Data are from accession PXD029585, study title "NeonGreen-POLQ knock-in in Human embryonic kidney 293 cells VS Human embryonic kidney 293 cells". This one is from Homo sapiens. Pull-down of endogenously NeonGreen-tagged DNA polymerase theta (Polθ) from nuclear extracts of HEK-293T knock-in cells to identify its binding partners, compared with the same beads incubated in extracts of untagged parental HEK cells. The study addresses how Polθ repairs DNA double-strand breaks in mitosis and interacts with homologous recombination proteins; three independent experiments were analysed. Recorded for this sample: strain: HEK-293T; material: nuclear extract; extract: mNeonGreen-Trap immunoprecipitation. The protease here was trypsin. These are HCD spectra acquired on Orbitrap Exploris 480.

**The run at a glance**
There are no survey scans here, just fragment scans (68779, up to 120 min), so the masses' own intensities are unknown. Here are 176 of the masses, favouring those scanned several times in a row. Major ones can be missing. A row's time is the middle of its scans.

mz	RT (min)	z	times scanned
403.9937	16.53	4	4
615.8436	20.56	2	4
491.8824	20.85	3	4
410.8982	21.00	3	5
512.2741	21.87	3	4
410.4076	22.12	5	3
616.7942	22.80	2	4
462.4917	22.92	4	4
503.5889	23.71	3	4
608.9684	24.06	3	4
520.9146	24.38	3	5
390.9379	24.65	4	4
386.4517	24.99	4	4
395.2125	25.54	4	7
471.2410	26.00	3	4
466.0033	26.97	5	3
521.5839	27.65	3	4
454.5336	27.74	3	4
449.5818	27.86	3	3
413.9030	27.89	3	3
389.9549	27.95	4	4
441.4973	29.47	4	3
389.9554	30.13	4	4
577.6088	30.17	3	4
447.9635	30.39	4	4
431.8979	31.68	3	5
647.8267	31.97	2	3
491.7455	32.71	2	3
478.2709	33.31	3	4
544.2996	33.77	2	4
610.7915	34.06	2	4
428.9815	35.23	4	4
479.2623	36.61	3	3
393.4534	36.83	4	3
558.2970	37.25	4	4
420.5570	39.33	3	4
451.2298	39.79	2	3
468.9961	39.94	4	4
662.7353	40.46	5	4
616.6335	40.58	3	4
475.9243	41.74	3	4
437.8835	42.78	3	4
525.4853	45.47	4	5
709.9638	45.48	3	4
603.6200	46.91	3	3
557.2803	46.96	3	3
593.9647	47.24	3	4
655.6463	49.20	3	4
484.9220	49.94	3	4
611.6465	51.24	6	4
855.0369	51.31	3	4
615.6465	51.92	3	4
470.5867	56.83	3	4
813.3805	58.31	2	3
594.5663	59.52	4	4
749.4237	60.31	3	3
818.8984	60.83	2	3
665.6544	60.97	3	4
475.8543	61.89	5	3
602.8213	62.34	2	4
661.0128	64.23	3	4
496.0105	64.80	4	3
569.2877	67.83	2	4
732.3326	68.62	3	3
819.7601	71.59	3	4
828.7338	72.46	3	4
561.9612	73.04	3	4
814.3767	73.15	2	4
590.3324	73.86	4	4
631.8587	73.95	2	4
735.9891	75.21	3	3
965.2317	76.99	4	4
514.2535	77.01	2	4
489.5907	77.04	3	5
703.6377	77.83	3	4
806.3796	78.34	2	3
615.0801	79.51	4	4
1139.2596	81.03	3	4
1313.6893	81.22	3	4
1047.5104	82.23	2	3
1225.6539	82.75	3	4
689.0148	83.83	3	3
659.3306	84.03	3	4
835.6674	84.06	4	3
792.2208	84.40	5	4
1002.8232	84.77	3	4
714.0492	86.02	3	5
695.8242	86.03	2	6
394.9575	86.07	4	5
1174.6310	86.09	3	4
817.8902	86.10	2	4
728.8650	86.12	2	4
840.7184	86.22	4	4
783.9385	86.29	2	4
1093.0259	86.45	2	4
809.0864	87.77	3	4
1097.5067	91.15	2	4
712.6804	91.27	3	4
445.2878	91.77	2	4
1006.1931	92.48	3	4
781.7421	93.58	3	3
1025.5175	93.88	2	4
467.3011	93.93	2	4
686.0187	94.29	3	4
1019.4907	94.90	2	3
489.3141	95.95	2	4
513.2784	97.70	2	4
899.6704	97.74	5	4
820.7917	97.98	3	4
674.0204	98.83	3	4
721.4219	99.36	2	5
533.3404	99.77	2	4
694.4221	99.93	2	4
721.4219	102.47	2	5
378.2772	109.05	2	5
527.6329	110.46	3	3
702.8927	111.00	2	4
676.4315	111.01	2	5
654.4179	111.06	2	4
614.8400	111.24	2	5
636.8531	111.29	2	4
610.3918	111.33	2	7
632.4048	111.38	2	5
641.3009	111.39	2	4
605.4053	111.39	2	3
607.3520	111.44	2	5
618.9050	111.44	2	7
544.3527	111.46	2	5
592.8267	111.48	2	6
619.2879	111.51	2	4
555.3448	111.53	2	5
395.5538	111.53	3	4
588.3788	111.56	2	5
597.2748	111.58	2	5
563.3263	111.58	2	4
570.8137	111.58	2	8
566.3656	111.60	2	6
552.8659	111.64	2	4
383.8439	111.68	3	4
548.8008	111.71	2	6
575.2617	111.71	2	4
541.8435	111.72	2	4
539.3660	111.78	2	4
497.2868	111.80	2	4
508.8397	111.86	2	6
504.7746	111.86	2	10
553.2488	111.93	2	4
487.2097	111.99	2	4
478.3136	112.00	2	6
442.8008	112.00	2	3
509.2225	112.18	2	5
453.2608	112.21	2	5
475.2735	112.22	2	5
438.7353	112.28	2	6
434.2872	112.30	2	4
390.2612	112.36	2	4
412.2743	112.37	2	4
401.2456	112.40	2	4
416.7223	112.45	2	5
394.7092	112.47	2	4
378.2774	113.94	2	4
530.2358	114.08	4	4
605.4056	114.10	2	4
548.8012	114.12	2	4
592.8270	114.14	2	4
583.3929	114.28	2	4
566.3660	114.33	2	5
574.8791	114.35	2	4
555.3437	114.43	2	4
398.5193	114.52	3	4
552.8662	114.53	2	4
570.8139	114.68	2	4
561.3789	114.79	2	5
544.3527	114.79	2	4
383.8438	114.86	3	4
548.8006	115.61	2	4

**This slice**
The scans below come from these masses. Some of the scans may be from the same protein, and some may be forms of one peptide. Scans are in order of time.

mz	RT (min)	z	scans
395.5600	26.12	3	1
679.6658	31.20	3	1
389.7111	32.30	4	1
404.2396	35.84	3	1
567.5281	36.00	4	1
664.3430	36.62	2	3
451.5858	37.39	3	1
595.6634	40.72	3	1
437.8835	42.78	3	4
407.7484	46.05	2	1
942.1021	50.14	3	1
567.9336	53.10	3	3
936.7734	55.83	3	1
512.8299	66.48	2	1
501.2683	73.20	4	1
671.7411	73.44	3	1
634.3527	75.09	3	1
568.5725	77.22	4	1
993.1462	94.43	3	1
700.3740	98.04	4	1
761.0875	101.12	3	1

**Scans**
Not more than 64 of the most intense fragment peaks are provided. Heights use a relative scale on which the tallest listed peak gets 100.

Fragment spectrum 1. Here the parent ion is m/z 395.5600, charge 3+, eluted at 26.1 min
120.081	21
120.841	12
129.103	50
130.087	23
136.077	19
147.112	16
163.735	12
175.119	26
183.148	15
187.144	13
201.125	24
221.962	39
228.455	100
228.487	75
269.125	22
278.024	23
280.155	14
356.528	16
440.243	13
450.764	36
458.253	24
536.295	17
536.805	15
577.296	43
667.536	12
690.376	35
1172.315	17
What each peak is: {"y1 +R": 175.119, "y3 +QH": 440.243, "y4 +H": 577.296, "y5 +L": 690.376, "y7(2+) +PL": 450.764, "y9(2+) +GN": 536.295, "int. GNP": 269.125}
Top candidate: IGNPLLHQHR (99%)

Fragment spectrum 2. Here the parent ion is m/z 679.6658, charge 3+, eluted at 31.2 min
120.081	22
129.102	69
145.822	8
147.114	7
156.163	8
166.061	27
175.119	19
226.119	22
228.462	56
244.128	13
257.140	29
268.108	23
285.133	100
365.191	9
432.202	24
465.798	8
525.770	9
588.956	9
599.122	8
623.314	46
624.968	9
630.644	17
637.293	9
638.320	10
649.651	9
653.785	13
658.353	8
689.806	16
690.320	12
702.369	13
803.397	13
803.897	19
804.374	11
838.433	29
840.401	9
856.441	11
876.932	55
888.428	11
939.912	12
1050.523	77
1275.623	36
What each peak is: {"y1 +R": 175.119, "y5": 623.314, "y7 +SK": 838.433, "y9 +PD": 1050.523, "y9(2+)": 525.770, "y11 +PQ": 1275.623, "y11(2+)": 638.320, "y12(2+) +K": 702.369, "y14(2+) +SD": 803.397, "y15(2+) +F": 876.932, "y16(3+) +H": 630.644, "b2 +FH": 285.133, "b3 +F": 432.202, "b15(2+)": 888.428, "a2": 257.140, "int. PQ": 226.119, "int. DK": 244.128, "imm(F)": 120.081, "y14(2+) 13C": 803.897}
Top candidate: FHFSDKPQPDSKPTYSR (99%)

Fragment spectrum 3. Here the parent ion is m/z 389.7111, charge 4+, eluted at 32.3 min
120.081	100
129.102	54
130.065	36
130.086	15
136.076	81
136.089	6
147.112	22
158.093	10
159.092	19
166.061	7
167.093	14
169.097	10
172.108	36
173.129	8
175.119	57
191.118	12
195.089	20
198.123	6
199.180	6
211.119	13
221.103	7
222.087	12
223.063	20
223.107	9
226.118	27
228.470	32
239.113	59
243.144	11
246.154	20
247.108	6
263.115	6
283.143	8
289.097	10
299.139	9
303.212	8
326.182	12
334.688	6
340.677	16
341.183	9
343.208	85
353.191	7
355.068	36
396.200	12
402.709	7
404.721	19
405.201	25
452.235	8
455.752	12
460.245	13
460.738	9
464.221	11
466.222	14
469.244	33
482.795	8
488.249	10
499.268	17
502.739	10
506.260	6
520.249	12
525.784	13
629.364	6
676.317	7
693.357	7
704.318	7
What each peak is: none made
Top candidate: none found

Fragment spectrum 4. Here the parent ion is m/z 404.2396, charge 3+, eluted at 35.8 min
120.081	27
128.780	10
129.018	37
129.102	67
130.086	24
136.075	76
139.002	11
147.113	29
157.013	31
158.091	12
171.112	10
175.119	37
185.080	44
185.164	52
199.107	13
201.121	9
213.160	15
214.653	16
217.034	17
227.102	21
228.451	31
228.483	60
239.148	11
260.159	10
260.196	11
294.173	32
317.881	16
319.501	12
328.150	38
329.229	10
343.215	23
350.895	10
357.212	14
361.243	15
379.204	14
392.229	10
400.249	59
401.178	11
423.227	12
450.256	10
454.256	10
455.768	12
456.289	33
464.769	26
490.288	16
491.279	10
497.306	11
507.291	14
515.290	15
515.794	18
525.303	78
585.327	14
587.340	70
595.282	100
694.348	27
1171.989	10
What each peak is: {"y1 +K": 147.113, "y2 +L": 260.196, "y3 +T": 361.243, "y4 +E": 490.288, "y5 +P": 587.340, "y5(2+)": 294.173, "b3 +KEV": 357.212, "b5 +PA": 525.303, "y1-H2O": 129.102, "y1-NH3": 130.086, "b5-H2O": 507.291, "a5": 497.306, "int. PET": 328.150}
Top candidate: KEVPAVPETLK (99%)

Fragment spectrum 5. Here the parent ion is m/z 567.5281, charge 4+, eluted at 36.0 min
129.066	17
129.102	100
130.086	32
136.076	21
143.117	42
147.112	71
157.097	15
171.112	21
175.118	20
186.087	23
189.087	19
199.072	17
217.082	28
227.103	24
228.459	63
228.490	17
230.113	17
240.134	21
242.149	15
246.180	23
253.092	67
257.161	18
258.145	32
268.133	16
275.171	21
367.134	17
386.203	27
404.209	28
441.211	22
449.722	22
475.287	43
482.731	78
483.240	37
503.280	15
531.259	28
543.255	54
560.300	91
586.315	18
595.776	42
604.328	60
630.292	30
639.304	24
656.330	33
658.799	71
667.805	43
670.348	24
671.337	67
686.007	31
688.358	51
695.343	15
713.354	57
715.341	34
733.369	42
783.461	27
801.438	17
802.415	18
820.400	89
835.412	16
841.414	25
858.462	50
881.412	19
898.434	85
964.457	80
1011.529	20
What each peak is: {"y1 +K": 147.112, "y2 +V": 246.180, "y4 +TQ": 475.287, "y5 +E": 604.328, "y6 +E": 733.369, "y7 +S": 820.400, "b2 +DH": 253.092, "b3 +N": 367.134, "b7": 835.412, "b8 +E": 964.457, "b8(2+)": 482.731, "b9(2+) +P": 531.259, "b10(2+) +E": 595.776, "b12(2+) +SG": 667.805, "y1-H2O": 129.102, "y1-NH3": 130.086, "y5-H2O": 586.315, "b11-H2O(2+)": 630.292, "b12-H2O(2+)": 658.799, "b13-H2O(2+)": 715.341, "int. GL-CO": 143.117, "int. GL": 171.112, "int. ES-CO": 189.087, "int. ES-H2O": 199.072, "int. ES": 217.082, "int. EP": 227.103, "int. TQ": 230.113, "int. SGL-H2O": 240.134, "int. SGL": 258.145}
Top candidate: DHNIRAQEPESGLSEETQVK (99%)
Likely also present: QREELGQGLQGVEQK [z=3] - y2 275.171, y4 503.280, y5 560.300, b5 656.330, y6 688.358, b6 713.354, y7 801.438, b7 841.414, y8 858.462, b8 898.434

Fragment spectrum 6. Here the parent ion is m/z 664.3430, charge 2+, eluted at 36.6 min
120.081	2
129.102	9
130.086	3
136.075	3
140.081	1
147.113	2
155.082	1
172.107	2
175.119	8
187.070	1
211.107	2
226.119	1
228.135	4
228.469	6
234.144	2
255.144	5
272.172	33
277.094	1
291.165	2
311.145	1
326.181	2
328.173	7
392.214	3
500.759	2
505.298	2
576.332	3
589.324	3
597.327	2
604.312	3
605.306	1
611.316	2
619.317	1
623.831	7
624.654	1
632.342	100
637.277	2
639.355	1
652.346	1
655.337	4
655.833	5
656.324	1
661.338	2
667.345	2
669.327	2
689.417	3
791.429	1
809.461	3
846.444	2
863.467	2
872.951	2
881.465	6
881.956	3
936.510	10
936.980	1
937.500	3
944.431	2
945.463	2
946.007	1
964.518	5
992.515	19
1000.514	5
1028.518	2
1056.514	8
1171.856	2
What each peak is: {"y1 +R": 175.119, "y2 +P": 272.172, "y5 +M[+15.9949]IE": 661.338, "y8 +PLE": 1000.514, "y8(2+)": 500.759, "b3 +NGR": 328.173, "b9": 1056.514, "y2-NH3": 255.144, "y8-CH4SO": 936.510, "b3-NH3": 311.145, "b9-CH4SO": 992.515, "a9": 1028.518, "prec-CH4SO(2+)": 632.342, "prec-H2O(2+)": 655.337, "prec-NH3(2+)": 655.833}
Top candidate: NGRPLEM[+15.9949]IEPR (65%)

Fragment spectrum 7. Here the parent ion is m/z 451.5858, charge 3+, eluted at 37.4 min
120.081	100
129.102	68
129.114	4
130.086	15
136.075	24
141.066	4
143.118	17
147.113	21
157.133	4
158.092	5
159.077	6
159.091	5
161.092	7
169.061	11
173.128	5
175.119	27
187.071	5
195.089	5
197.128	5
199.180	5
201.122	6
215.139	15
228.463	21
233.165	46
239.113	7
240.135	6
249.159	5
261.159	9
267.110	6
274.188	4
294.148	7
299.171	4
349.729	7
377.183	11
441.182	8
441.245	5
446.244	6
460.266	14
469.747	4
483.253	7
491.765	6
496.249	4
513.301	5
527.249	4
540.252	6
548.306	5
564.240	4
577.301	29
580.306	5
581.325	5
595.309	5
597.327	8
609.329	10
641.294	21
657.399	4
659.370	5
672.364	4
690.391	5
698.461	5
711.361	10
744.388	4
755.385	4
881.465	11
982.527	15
What each peak is: {"y1 +R": 175.119, "y2 +V": 274.188, "y3 +W": 460.266, "y4 +H": 597.327, "y4(2+)": 299.171, "y5 +N": 711.361, "y7 +GL": 881.465, "y7(2+)": 441.245, "y8 +T": 982.527, "y8(2+)": 491.765, "y9(2+) +L": 548.306, "y1-NH3": 158.092, "y4-NH3": 580.306, "y8-NH3(2+)": 483.253, "b2-H2O": 240.135, "imm(R)": 129.114, "imm(W)": 159.091}
Top candidate: KELTGLNHWVR (99%)

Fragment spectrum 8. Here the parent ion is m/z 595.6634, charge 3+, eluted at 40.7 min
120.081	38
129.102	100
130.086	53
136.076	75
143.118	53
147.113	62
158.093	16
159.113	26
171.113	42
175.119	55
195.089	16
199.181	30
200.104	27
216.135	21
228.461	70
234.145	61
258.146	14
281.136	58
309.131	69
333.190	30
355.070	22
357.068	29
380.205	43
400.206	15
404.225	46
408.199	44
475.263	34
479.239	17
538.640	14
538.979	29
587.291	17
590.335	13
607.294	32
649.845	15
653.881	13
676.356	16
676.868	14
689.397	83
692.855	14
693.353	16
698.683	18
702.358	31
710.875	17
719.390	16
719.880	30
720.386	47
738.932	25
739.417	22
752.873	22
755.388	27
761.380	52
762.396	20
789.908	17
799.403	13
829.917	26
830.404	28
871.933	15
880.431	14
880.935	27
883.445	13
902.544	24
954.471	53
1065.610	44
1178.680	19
What each peak is: {"y1 +K": 147.113, "y2 +S": 234.145, "y8": 902.544, "y9 +Y": 1065.610, "y10 +I": 1178.680, "y11(2+) +Q": 653.881, "y12(2+) +A": 689.397, "y13(2+) +V": 738.932, "y14(3+) +H": 538.640, "b4": 309.131, "b5 +V": 408.199, "b6 +A": 479.239, "b7 +Q": 607.294, "b8 +I": 720.386, "b9 +Y": 883.445, "b10 +A": 954.471, "b13(2+) +IRQ": 676.356, "b14(2+) +S": 719.880, "y1-H2O": 129.102, "y1-NH3": 130.086, "y2-H2O": 216.135, "b8-H2O": 702.358, "b14-H2O(2+)": 710.875, "a4": 281.136, "a5": 380.205, "int. VA-CO": 143.118, "int. VA": 171.113, "int. GH": 195.089, "int. AQ": 200.104, "imm(Y)": 136.076}
Top candidate: GGGHVAQIYAIRQSISK (99%)

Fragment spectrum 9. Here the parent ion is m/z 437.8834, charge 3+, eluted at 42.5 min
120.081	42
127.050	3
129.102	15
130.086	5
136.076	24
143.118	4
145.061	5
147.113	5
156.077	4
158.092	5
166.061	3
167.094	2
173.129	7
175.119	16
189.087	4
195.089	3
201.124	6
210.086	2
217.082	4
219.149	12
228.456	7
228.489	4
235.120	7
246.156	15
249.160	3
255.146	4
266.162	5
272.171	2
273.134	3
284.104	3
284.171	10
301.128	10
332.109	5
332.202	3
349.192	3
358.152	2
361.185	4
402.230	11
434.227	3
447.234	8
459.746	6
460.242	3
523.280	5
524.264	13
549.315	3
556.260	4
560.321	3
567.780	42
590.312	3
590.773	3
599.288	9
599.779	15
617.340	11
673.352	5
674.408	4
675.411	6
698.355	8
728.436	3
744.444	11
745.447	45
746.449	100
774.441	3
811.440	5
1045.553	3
What each peak is: {"y1 +R": 175.119, "y6(2+)": 434.227, "y8(2+) +ED": 556.260, "y9(2+) +S": 599.779, "b2 +LS": 201.124, "y1-NH3": 158.092, "y4-NH3": 590.312, "y6-CH4SO(2+)": 402.230, "y8-CH4SO(2+)": 524.264, "y9-CH4SO(2+)": 567.780, "y9-H2O(2+)": 590.773, "a2": 173.129, "imm(F)": 120.081}
Top candidate: LSEDLM[+15.9949]EFRR (90%)

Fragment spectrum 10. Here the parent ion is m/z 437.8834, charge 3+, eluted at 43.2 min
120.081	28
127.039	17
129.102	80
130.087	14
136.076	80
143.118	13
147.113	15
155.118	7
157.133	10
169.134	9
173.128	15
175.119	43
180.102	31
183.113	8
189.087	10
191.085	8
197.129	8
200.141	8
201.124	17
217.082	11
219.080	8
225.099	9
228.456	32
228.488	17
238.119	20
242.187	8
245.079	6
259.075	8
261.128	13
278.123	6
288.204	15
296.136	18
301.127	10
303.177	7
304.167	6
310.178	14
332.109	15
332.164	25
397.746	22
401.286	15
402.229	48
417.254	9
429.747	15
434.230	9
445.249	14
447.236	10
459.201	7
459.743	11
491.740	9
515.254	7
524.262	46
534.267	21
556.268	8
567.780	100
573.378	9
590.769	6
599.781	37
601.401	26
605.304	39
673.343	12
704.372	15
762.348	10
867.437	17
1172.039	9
Same precursor as scan 9. Shared peaks include scan 9's b2, y1, y6(2+), y8(2+) and y9(2+).
What each peak is: {"y1 +R": 175.119, "y4(2+) +EFR": 304.167, "y6 +LM[+15.9949]": 867.437, "y6(2+)": 434.230, "y7(2+) +D": 491.740, "y8(2+) +E": 556.268, "y9(2+) +S": 599.781, "b2 +LS": 201.124, "y6-CH4SO(2+)": 402.229, "y7-CH4SO(2+)": 459.743, "y8-CH4SO(2+)": 524.262, "y9-CH4SO(2+)": 567.780, "y9-H2O(2+)": 590.769, "b2-H2O": 183.113, "a2": 173.128, "imm(F)": 120.081}
Top candidate: LSEDLM[+15.9949]EFRR (99%)
Likely also present: LM[+15.9949]ALYVASHYK [z=3] - y1 147.113, b2 261.128, y2 310.178, b3 332.164, b4 445.249, y3 447.236, y4 534.267, y5 605.304, y6 704.372

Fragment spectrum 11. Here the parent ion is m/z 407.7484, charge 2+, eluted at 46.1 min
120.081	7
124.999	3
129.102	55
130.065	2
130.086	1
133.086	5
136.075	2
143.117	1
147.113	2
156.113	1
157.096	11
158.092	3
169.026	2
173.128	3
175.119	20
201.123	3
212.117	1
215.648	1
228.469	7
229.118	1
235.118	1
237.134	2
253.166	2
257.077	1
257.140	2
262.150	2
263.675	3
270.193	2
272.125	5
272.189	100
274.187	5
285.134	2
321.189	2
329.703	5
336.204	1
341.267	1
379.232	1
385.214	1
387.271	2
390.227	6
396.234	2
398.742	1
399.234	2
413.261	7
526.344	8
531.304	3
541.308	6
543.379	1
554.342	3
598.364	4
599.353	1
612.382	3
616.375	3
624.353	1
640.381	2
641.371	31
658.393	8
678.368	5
What each peak is: {"y1 +R": 175.119, "y2 +V": 274.187, "y4 +IR": 543.379, "y4(2+)": 272.189, "y5 +D": 658.393, "y5(2+)": 329.703, "y6(2+) +V": 379.232, "b2 +GV": 157.096, "b3 +D": 272.125, "b4 +I": 385.214, "b5 +R": 541.308, "b6 +V": 640.381, "y1-NH3": 158.092, "y3-NH3": 413.261, "y4-NH3": 526.344, "y4-NH3(2+)": 263.675, "y5-NH3": 641.371, "y5-NH3(2+)": 321.189, "b5-H2O(2+)": 262.150, "a2": 129.102, "a6": 612.382, "prec-H2O(2+)": 398.742, "prec-NH3(2+)": 399.234, "int. DI-CO": 201.123, "int. DI": 229.118, "int. IR": 270.193}
Top candidate: GVDIRVR (98%)

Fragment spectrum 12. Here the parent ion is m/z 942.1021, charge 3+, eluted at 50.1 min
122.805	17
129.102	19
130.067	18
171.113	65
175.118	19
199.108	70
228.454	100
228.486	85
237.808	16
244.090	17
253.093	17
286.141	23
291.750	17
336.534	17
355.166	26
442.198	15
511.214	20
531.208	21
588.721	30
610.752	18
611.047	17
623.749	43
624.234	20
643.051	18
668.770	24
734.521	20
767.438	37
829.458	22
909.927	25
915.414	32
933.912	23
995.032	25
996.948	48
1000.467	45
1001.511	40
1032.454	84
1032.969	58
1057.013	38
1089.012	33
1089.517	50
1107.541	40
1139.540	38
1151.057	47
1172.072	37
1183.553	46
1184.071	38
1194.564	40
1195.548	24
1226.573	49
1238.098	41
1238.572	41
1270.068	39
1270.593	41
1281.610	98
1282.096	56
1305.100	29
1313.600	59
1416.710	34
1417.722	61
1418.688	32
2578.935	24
What each peak is: {"y1 +R": 175.118, "y7": 767.438, "y9 +SM[+15.9949]": 1001.511, "y16(2+)": 915.414, "y17(2+) +Y": 996.948, "y18(2+) +A": 1032.454, "y19(2+) +L": 1089.012, "y20(2+) +T": 1139.540, "y22(2+) +SS": 1226.573, "y23(2+) +S": 1270.068, "y24(2+) +S": 1313.600, "b2 +TP": 199.108, "b3 +S": 286.141, "y18-CH4SO(2+)": 1000.467, "y19-CH4SO(2+)": 1057.013, "y20-CH4SO(2+)": 1107.541, "y22-CH4SO(2+)": 1194.564, "y24-NH3(2+)": 1305.100, "b4-H2O": 355.166, "b5-H2O": 442.198, "a2": 171.113, "y19(2+) 13C": 1089.517}
Top candidate: TPSSSSTLAYSPRDEEDSM[+15.9949]PPISTPR (90%)

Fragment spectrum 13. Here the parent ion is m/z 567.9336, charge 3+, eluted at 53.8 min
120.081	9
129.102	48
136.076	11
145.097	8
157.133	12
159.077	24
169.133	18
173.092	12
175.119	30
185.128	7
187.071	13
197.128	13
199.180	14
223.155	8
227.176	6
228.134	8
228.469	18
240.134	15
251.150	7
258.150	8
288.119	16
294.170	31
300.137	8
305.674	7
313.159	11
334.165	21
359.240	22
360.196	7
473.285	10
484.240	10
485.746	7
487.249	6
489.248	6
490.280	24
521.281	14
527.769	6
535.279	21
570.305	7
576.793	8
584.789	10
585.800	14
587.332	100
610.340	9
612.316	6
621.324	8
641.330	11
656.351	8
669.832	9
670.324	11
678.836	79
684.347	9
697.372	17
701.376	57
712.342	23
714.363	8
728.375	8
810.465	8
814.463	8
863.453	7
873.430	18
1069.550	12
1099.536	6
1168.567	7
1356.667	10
What each peak is: {"y1 +R": 175.119, "y3 +NA": 360.196, "y4 +I": 473.285, "y5 +H": 610.340, "y5(2+)": 305.674, "y6 +S": 697.372, "y7 +L": 810.465, "y9(2+) +DE": 527.769, "y10 +N": 1168.567, "y10(2+)": 584.789, "y11(2+) +L": 641.330, "b2 +DA": 187.071, "a2": 159.077}
Top candidate: DASM[+15.9949]LNDELSHINAR (99%)
Likely also present: KEAGTKEEPVTADVINPMALR [z=4] - y3 359.240, b5 487.249, y4 490.280, y5 587.332, y6 701.376, y7 814.463, b8 873.430, b10 1069.550, b13 1356.667

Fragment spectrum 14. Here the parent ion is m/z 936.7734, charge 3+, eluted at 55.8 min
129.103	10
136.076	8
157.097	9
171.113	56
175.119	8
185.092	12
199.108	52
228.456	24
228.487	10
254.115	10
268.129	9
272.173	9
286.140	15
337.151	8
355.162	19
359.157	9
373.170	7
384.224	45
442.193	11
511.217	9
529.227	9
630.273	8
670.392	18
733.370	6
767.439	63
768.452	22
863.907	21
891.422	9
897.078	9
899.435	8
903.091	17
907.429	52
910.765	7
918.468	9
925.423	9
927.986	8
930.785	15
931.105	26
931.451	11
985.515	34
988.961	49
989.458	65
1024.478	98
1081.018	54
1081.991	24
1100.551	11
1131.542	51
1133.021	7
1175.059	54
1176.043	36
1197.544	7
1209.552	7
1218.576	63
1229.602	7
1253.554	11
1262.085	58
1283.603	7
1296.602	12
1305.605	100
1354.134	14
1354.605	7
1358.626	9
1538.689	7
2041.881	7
Compared with scan 12, the neutral mass is about 15.99 Da lighter. Recurring here: scan 12's b2, b3, y1 and y7. Moved by the same mass, divided by the ion's charge: scan 12's y9 to 985.515, y16(2+) to 907.429, y17(2+) to 988.961, y18(2+) to 1024.478, y19(2+) to 1081.018.
What each peak is: {"y1 +R": 175.119, "y2 +P": 272.173, "y6": 670.392, "y7 +P": 767.439, "y7(2+)": 384.224, "y9 +SM": 985.515, "y10 +D": 1100.551, "y11 +E": 1229.602, "y12 +E": 1358.626, "y15(2+) +PRD": 863.907, "y16(2+) +S": 907.429, "y17(2+) +Y": 988.961, "y18(2+) +A": 1024.478, "y19(2+) +L": 1081.018, "y20(2+) +T": 1131.542, "y21(2+) +S": 1175.059, "y22(2+) +S": 1218.576, "y23(2+) +S": 1262.085, "y24(2+) +S": 1305.605, "y25(2+) +P": 1354.134, "y25(3+)": 903.091, "b2 +TP": 199.108, "b3 +S": 286.140, "b4 +S": 373.170, "b19": 2041.881, "y24-H2O(2+)": 1296.602, "b3-H2O": 268.129, "b4-H2O": 355.162, "b5-H2O": 442.193, "b6-H2O": 529.227, "b7-H2O": 630.273, "b23-H2O(2+)": 1209.552, "a2": 171.113, "prec-H2O(3+)": 930.785, "prec-NH3(3+)": 931.105, "int. PS-CO": 157.097, "int. PS": 185.092, "int. PSSS": 359.157, "imm(Y)": 136.076, "y17(2+) 13C": 989.458}
Top candidate: TPSSSSTLAYSPRDEEDSMPPISTPR (99%)

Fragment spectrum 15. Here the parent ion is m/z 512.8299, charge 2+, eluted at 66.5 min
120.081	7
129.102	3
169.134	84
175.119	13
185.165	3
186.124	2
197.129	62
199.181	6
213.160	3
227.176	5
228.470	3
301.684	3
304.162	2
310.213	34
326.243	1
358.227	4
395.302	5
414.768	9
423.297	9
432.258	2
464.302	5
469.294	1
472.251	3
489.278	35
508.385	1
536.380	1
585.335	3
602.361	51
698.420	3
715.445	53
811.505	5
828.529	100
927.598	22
What each peak is: {"y1 +R": 175.119, "y2 +E": 304.162, "y3 +K": 432.258, "y4 +G": 489.278, "y5 +L": 602.361, "y5(2+)": 301.684, "y6 +L": 715.445, "y6(2+)": 358.227, "y7 +L": 828.529, "y7(2+)": 414.768, "y8 +V": 927.598, "y8(2+)": 464.302, "b2 +PV": 197.129, "b3 +L": 310.213, "b4 +L": 423.297, "b5 +L": 536.380, "y4-NH3": 472.251, "y5-NH3": 585.335, "y6-NH3": 698.420, "y7-NH3": 811.505, "a2": 169.134, "a4": 395.302, "a5": 508.385, "int. VL-CO": 185.165, "int. GK": 186.124, "int. LL-CO": 199.181, "int. VL": 213.160, "int. LL": 227.176, "int. VLL": 326.243}
Top candidate: PVLLLGKER (99%)

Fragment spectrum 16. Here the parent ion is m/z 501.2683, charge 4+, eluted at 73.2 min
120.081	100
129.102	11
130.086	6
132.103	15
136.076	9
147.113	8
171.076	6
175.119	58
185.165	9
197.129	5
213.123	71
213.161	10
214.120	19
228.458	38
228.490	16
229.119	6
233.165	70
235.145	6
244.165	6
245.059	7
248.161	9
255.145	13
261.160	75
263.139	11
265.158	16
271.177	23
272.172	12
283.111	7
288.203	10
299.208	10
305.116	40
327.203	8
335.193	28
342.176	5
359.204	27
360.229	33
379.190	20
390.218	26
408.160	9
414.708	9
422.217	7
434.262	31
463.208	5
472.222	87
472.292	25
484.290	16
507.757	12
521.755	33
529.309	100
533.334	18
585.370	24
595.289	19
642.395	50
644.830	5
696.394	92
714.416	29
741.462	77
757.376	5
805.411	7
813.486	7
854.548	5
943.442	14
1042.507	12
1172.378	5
What each peak is: {"y1 +R": 175.119, "y2 +P": 272.172, "y3 +S": 359.204, "y4 +L": 472.292, "y5 +L": 585.370, "y6 +E": 714.416, "y7 +V": 813.486, "b7": 757.376, "b7(2+)": 379.190, "b8(2+) +A": 414.708, "b9 +D": 943.442, "b9(2+)": 472.222, "b10 +V": 1042.507, "b10(2+)": 521.755, "b11(2+) +F": 595.289, "b12(2+) +V": 644.830, "y2-NH3": 255.145, "y3-NH3": 342.176, "y6-H2O": 696.394, "imm(F)": 120.081}
Top candidate: HSHGPLQADVFVELLSPR (99%)

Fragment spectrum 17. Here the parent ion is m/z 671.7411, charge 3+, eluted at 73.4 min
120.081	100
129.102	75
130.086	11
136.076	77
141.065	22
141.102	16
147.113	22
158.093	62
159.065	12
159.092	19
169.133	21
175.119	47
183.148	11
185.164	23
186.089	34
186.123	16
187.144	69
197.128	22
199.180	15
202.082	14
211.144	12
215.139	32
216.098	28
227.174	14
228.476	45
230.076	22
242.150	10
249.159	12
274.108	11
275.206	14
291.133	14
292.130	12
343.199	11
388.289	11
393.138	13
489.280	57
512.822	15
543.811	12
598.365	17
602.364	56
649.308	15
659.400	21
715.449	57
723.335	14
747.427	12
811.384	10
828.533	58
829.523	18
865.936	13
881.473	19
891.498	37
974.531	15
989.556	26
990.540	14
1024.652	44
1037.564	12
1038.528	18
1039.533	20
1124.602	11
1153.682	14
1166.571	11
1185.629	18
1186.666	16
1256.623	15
Relative to scan 15, the neutral mass is about 988.56 Da heavier. Shared peaks include that scan's y1, y4, y5, y6 and y7.
What each peak is: {"y1 +R": 175.119, "y4 +GKE": 489.280, "y5 +L": 602.364, "y6 +L": 715.449, "y7 +L": 828.533, "y9 +PV": 1024.652, "y9(2+)": 512.822, "y10 +E": 1153.682, "b2 +TL": 215.139, "b3 +Q": 343.199, "b6 +YKL": 747.427, "b8 +LE": 989.556, "b9(2+) +P": 543.811, "y1-NH3": 158.093, "b2-H2O": 197.128, "a2": 187.144, "int. GK": 186.123, "int. LL-CO": 199.180, "int. LL": 227.174, "int. LQ": 242.150, "int. QY": 292.130, "imm(Y)": 136.076}
Top candidate: TLQYKLLEPVLLLGKER (99%)

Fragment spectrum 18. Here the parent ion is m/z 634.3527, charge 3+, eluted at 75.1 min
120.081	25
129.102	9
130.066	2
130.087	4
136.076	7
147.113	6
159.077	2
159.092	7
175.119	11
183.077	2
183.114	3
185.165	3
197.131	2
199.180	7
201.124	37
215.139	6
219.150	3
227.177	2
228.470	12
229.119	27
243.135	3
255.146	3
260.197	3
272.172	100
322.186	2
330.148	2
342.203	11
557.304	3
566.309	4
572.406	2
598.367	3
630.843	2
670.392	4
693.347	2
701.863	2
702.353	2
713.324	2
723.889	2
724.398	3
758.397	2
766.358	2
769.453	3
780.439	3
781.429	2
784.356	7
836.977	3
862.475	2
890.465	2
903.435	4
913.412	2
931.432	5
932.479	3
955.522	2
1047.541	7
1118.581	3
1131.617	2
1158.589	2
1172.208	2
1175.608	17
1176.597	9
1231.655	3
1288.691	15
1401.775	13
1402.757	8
What each peak is: {"y1 +R": 175.119, "y2 +P": 272.172, "y5 +VAD": 557.304, "y6 +L": 670.392, "y12(2+)": 723.889, "y13(2+) +I": 780.439, "y14(2+) +L": 836.977, "b2 +DI": 229.119, "b3 +L": 342.203, "b9": 1118.581, "b10 +L": 1231.655, "y2-NH3": 255.146, "a2": 201.124, "int. IL-CO": 199.180, "int. TL": 215.139, "int. IL": 227.177, "imm(Y)": 136.076}
Top candidate: DILIQYDRTLLVADPR (99%)

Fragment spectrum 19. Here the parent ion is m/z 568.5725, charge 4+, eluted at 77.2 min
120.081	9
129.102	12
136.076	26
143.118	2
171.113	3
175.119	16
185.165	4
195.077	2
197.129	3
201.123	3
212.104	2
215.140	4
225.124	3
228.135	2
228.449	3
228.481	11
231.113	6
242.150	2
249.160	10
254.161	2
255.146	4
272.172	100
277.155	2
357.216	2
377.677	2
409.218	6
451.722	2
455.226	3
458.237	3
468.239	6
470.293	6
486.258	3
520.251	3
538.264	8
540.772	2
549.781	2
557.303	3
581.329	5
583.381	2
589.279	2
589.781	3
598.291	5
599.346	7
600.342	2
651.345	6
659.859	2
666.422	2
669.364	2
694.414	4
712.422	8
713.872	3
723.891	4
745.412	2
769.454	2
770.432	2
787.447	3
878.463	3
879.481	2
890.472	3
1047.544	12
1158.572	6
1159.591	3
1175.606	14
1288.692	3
Relative to scan 18, the neutral mass is about 370.22 Da heavier. The peaks in common include that scan's y1, y2, y5 and y12(2+). Moved by the same mass: that scan's b2 to 599.346 (b5 here), b3 to 712.422 (b6 here).
What each peak is: {"y1 +R": 175.119, "y2 +P": 272.172, "y4 +AD": 458.237, "y5 +V": 557.303, "y11(2+)": 659.859, "y12(2+) +Q": 723.891, "b4": 486.258, "b5 +I": 599.346, "b6 +L": 712.422, "y2-H2O": 254.161, "y2-NH3": 255.146, "y11-NH3(2+)": 651.345, "b2-H2O": 225.124, "b4-H2O": 468.239, "b5-H2O": 581.329, "b6-H2O": 694.414, "a2": 215.140, "int. VA-CO": 143.118, "int. VA": 171.113, "int. IQ": 242.150, "int. IKD": 357.216, "imm(Y)": 136.076}
Top candidate: EIKDILIQYDRTLLVADPR (99%)

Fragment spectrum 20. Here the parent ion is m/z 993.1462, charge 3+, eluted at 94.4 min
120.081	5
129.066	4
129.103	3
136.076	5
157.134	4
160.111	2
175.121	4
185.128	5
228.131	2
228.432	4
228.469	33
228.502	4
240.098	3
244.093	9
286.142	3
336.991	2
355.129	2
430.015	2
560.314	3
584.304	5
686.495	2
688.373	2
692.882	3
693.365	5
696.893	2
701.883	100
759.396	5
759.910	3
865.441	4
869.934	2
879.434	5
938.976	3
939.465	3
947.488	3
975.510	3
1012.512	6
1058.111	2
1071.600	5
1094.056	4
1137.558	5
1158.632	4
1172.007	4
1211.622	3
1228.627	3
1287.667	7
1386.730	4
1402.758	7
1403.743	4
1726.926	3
What each peak is: {"y1 +R": 175.121, "y12": 1402.758, "y12(2+)": 701.883, "y13(2+) +D": 759.396, "y15(2+) +PD": 865.441, "y16(2+) +F": 938.976, "y17(2+) +F": 1012.512, "y18(2+) +Y": 1094.056, "y19(2+) +S": 1137.558, "b2 +IA": 185.128, "y12-H2O(2+)": 692.882, "y12-NH3(2+)": 693.365, "a2": 157.134, "int. QD": 244.093, "imm(F)": 120.081, "imm(Y)": 136.076}
Top candidate: IAEQDFSYFFPDDPPTFIFSPANRR (90%)

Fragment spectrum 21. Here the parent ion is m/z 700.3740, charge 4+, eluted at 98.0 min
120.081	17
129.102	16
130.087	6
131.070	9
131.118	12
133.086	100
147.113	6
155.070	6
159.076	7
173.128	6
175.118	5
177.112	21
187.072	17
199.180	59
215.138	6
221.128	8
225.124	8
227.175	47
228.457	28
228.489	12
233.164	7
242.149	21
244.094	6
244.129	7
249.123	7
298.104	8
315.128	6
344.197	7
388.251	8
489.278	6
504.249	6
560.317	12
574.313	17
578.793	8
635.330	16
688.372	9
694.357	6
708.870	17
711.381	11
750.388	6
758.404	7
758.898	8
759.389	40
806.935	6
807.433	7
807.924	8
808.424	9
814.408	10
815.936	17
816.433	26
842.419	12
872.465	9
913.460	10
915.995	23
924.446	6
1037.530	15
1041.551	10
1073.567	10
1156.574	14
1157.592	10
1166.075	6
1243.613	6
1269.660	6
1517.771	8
What each peak is: {"y1 +K": 147.113, "y3 +LQ": 388.251, "y5 +GE": 574.313, "y6 +H": 711.381, "y7 +M": 842.419, "y8 +A": 913.460, "y9 +K": 1041.551, "y10 +D": 1156.574, "y10(2+)": 578.793, "y11 +I": 1269.660, "y11(2+)": 635.330, "y12(2+) +F": 708.870, "y13 +T": 1517.771, "y13(2+)": 759.389, "y14(2+) +L": 815.936, "y15(2+) +L": 872.465, "y16(2+) +S": 915.995, "y18(2+) +DQ": 1037.530, "y21(2+) +GEA": 1166.075, "b2 +LL": 227.175, "y1-H2O": 129.102, "y1-NH3": 130.087, "y6-NH3": 694.357, "y13-H2O(2+)": 750.388, "y14-H2O(2+)": 806.935, "y14-NH3(2+)": 807.433, "y21-NH3(2+)": 1157.592, "a2": 199.180, "int. GE-CO": 159.076, "int. GE": 187.072, "int. LT": 215.138, "int. TF-CO": 221.128, "int. LQ": 242.149, "int. DQ": 244.094, "int. DK": 244.129, "int. TF": 249.123, "int. QGE": 315.128, "imm(F)": 120.081, "y14(2+) 13C": 816.433}
Top candidate: LLLQGEADQSLLTFIDKAMHGELQK (99%)

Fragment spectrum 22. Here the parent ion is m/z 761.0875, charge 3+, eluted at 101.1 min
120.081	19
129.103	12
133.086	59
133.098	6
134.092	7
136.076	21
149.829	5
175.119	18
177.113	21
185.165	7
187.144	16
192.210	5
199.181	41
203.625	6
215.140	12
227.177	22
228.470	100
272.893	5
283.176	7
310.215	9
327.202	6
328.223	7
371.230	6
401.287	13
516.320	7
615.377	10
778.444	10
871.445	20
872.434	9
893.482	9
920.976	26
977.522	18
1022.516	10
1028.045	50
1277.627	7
What each peak is: {"y1 +R": 175.119, "y3 +IL": 401.287, "y4 +D": 516.320, "y5 +V": 615.377, "y6 +Y": 778.444, "y7 +D": 893.482, "y8 +E": 1022.516, "y14(2+)": 871.445, "y15(2+) +V": 920.976, "y16(2+) +L": 977.522, "y17(2+) +T": 1028.045, "b2 +LL": 227.177, "b3 +T": 328.223, "b3-H2O": 310.215, "a2": 199.181, "int. LT-CO": 187.144, "int. LT": 215.140, "imm(F)": 120.081, "imm(Y)": 136.076}
Top candidate: LLTLVSTRDFIEDYVDILR (99%)

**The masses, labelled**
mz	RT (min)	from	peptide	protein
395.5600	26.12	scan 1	IGNPLLHQHR	PPM1D
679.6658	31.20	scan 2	FHFSDKPQPDSKPTYSR	BAZ1A
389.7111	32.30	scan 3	not assigned	-
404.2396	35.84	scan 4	KEVPAVPETLK	RPL7
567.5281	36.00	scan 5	DHNIRAQEPESGLSEETQVK	PRKDC
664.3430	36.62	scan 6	NGRPLEM[+15.9949]IEPR (uncertain)	RPS16, if the peptide is right
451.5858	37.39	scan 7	KELTGLNHWVR	TRAF7
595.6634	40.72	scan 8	GGGHVAQIYAIRQSISK	RPS16
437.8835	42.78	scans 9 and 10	LSEDLM[+15.9949]EFRR	TRAF7
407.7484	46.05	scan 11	GVDIRVR	RPS16
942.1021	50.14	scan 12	TPSSSSTLAYSPRDEEDSM[+15.9949]PPISTPR	TRAF7
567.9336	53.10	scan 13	DASM[+15.9949]LNDELSHINAR	TRAF7
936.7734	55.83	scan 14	TPSSSSTLAYSPRDEEDSMPPISTPR	TRAF7
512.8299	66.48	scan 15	PVLLLGKER	RPS16
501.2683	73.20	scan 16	HSHGPLQADVFVELLSPR	BAZ1A
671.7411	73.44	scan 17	TLQYKLLEPVLLLGKER	RPS16
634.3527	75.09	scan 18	DILIQYDRTLLVADPR	RPS16
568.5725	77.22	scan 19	EIKDILIQYDRTLLVADPR	RPS16
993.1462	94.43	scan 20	IAEQDFSYFFPDDPPTFIFSPANRR	BAZ1A
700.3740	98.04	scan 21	LLLQGEADQSLLTFIDKAMHGELQK	PRKDC
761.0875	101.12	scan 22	LLTLVSTRDFIEDYVDILR	BAZ1A

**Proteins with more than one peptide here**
- Scans 2, 16, 20 and 22: 4 peptides of Bromodomain adjacent to zinc finger domain protein 1A (BAZ1A, Q9NRL2). These scans cover residues 251-275, 624-642, 941-957 and 1338-1355 of its 1556 residues.
- Scans 5 and 21: 2 peptides of DNA-dependent protein kinase catalytic subunit (PRKDC, P78527). These scans cover residues 3051-3075 and 4086-4105 of its 4128 residues.
- Scans 7, 9, 10, 12, 13 and 14: 4 peptides of E3 ubiquitin-protein ligase TRAF7 (TRAF7, Q6Q0C0). These scans cover residues 59-84, 347-371 and 514-524 of its 670 residues.
- Scans 8, 11, 15, 17, 18 and 19: 6 peptides of Small ribosomal subunit protein uS9 (RPS16, P62249). These scans cover residues 46-62, 65-71, 74-90 and 107-125 of its 146 residues. Scan 6 may belong here too.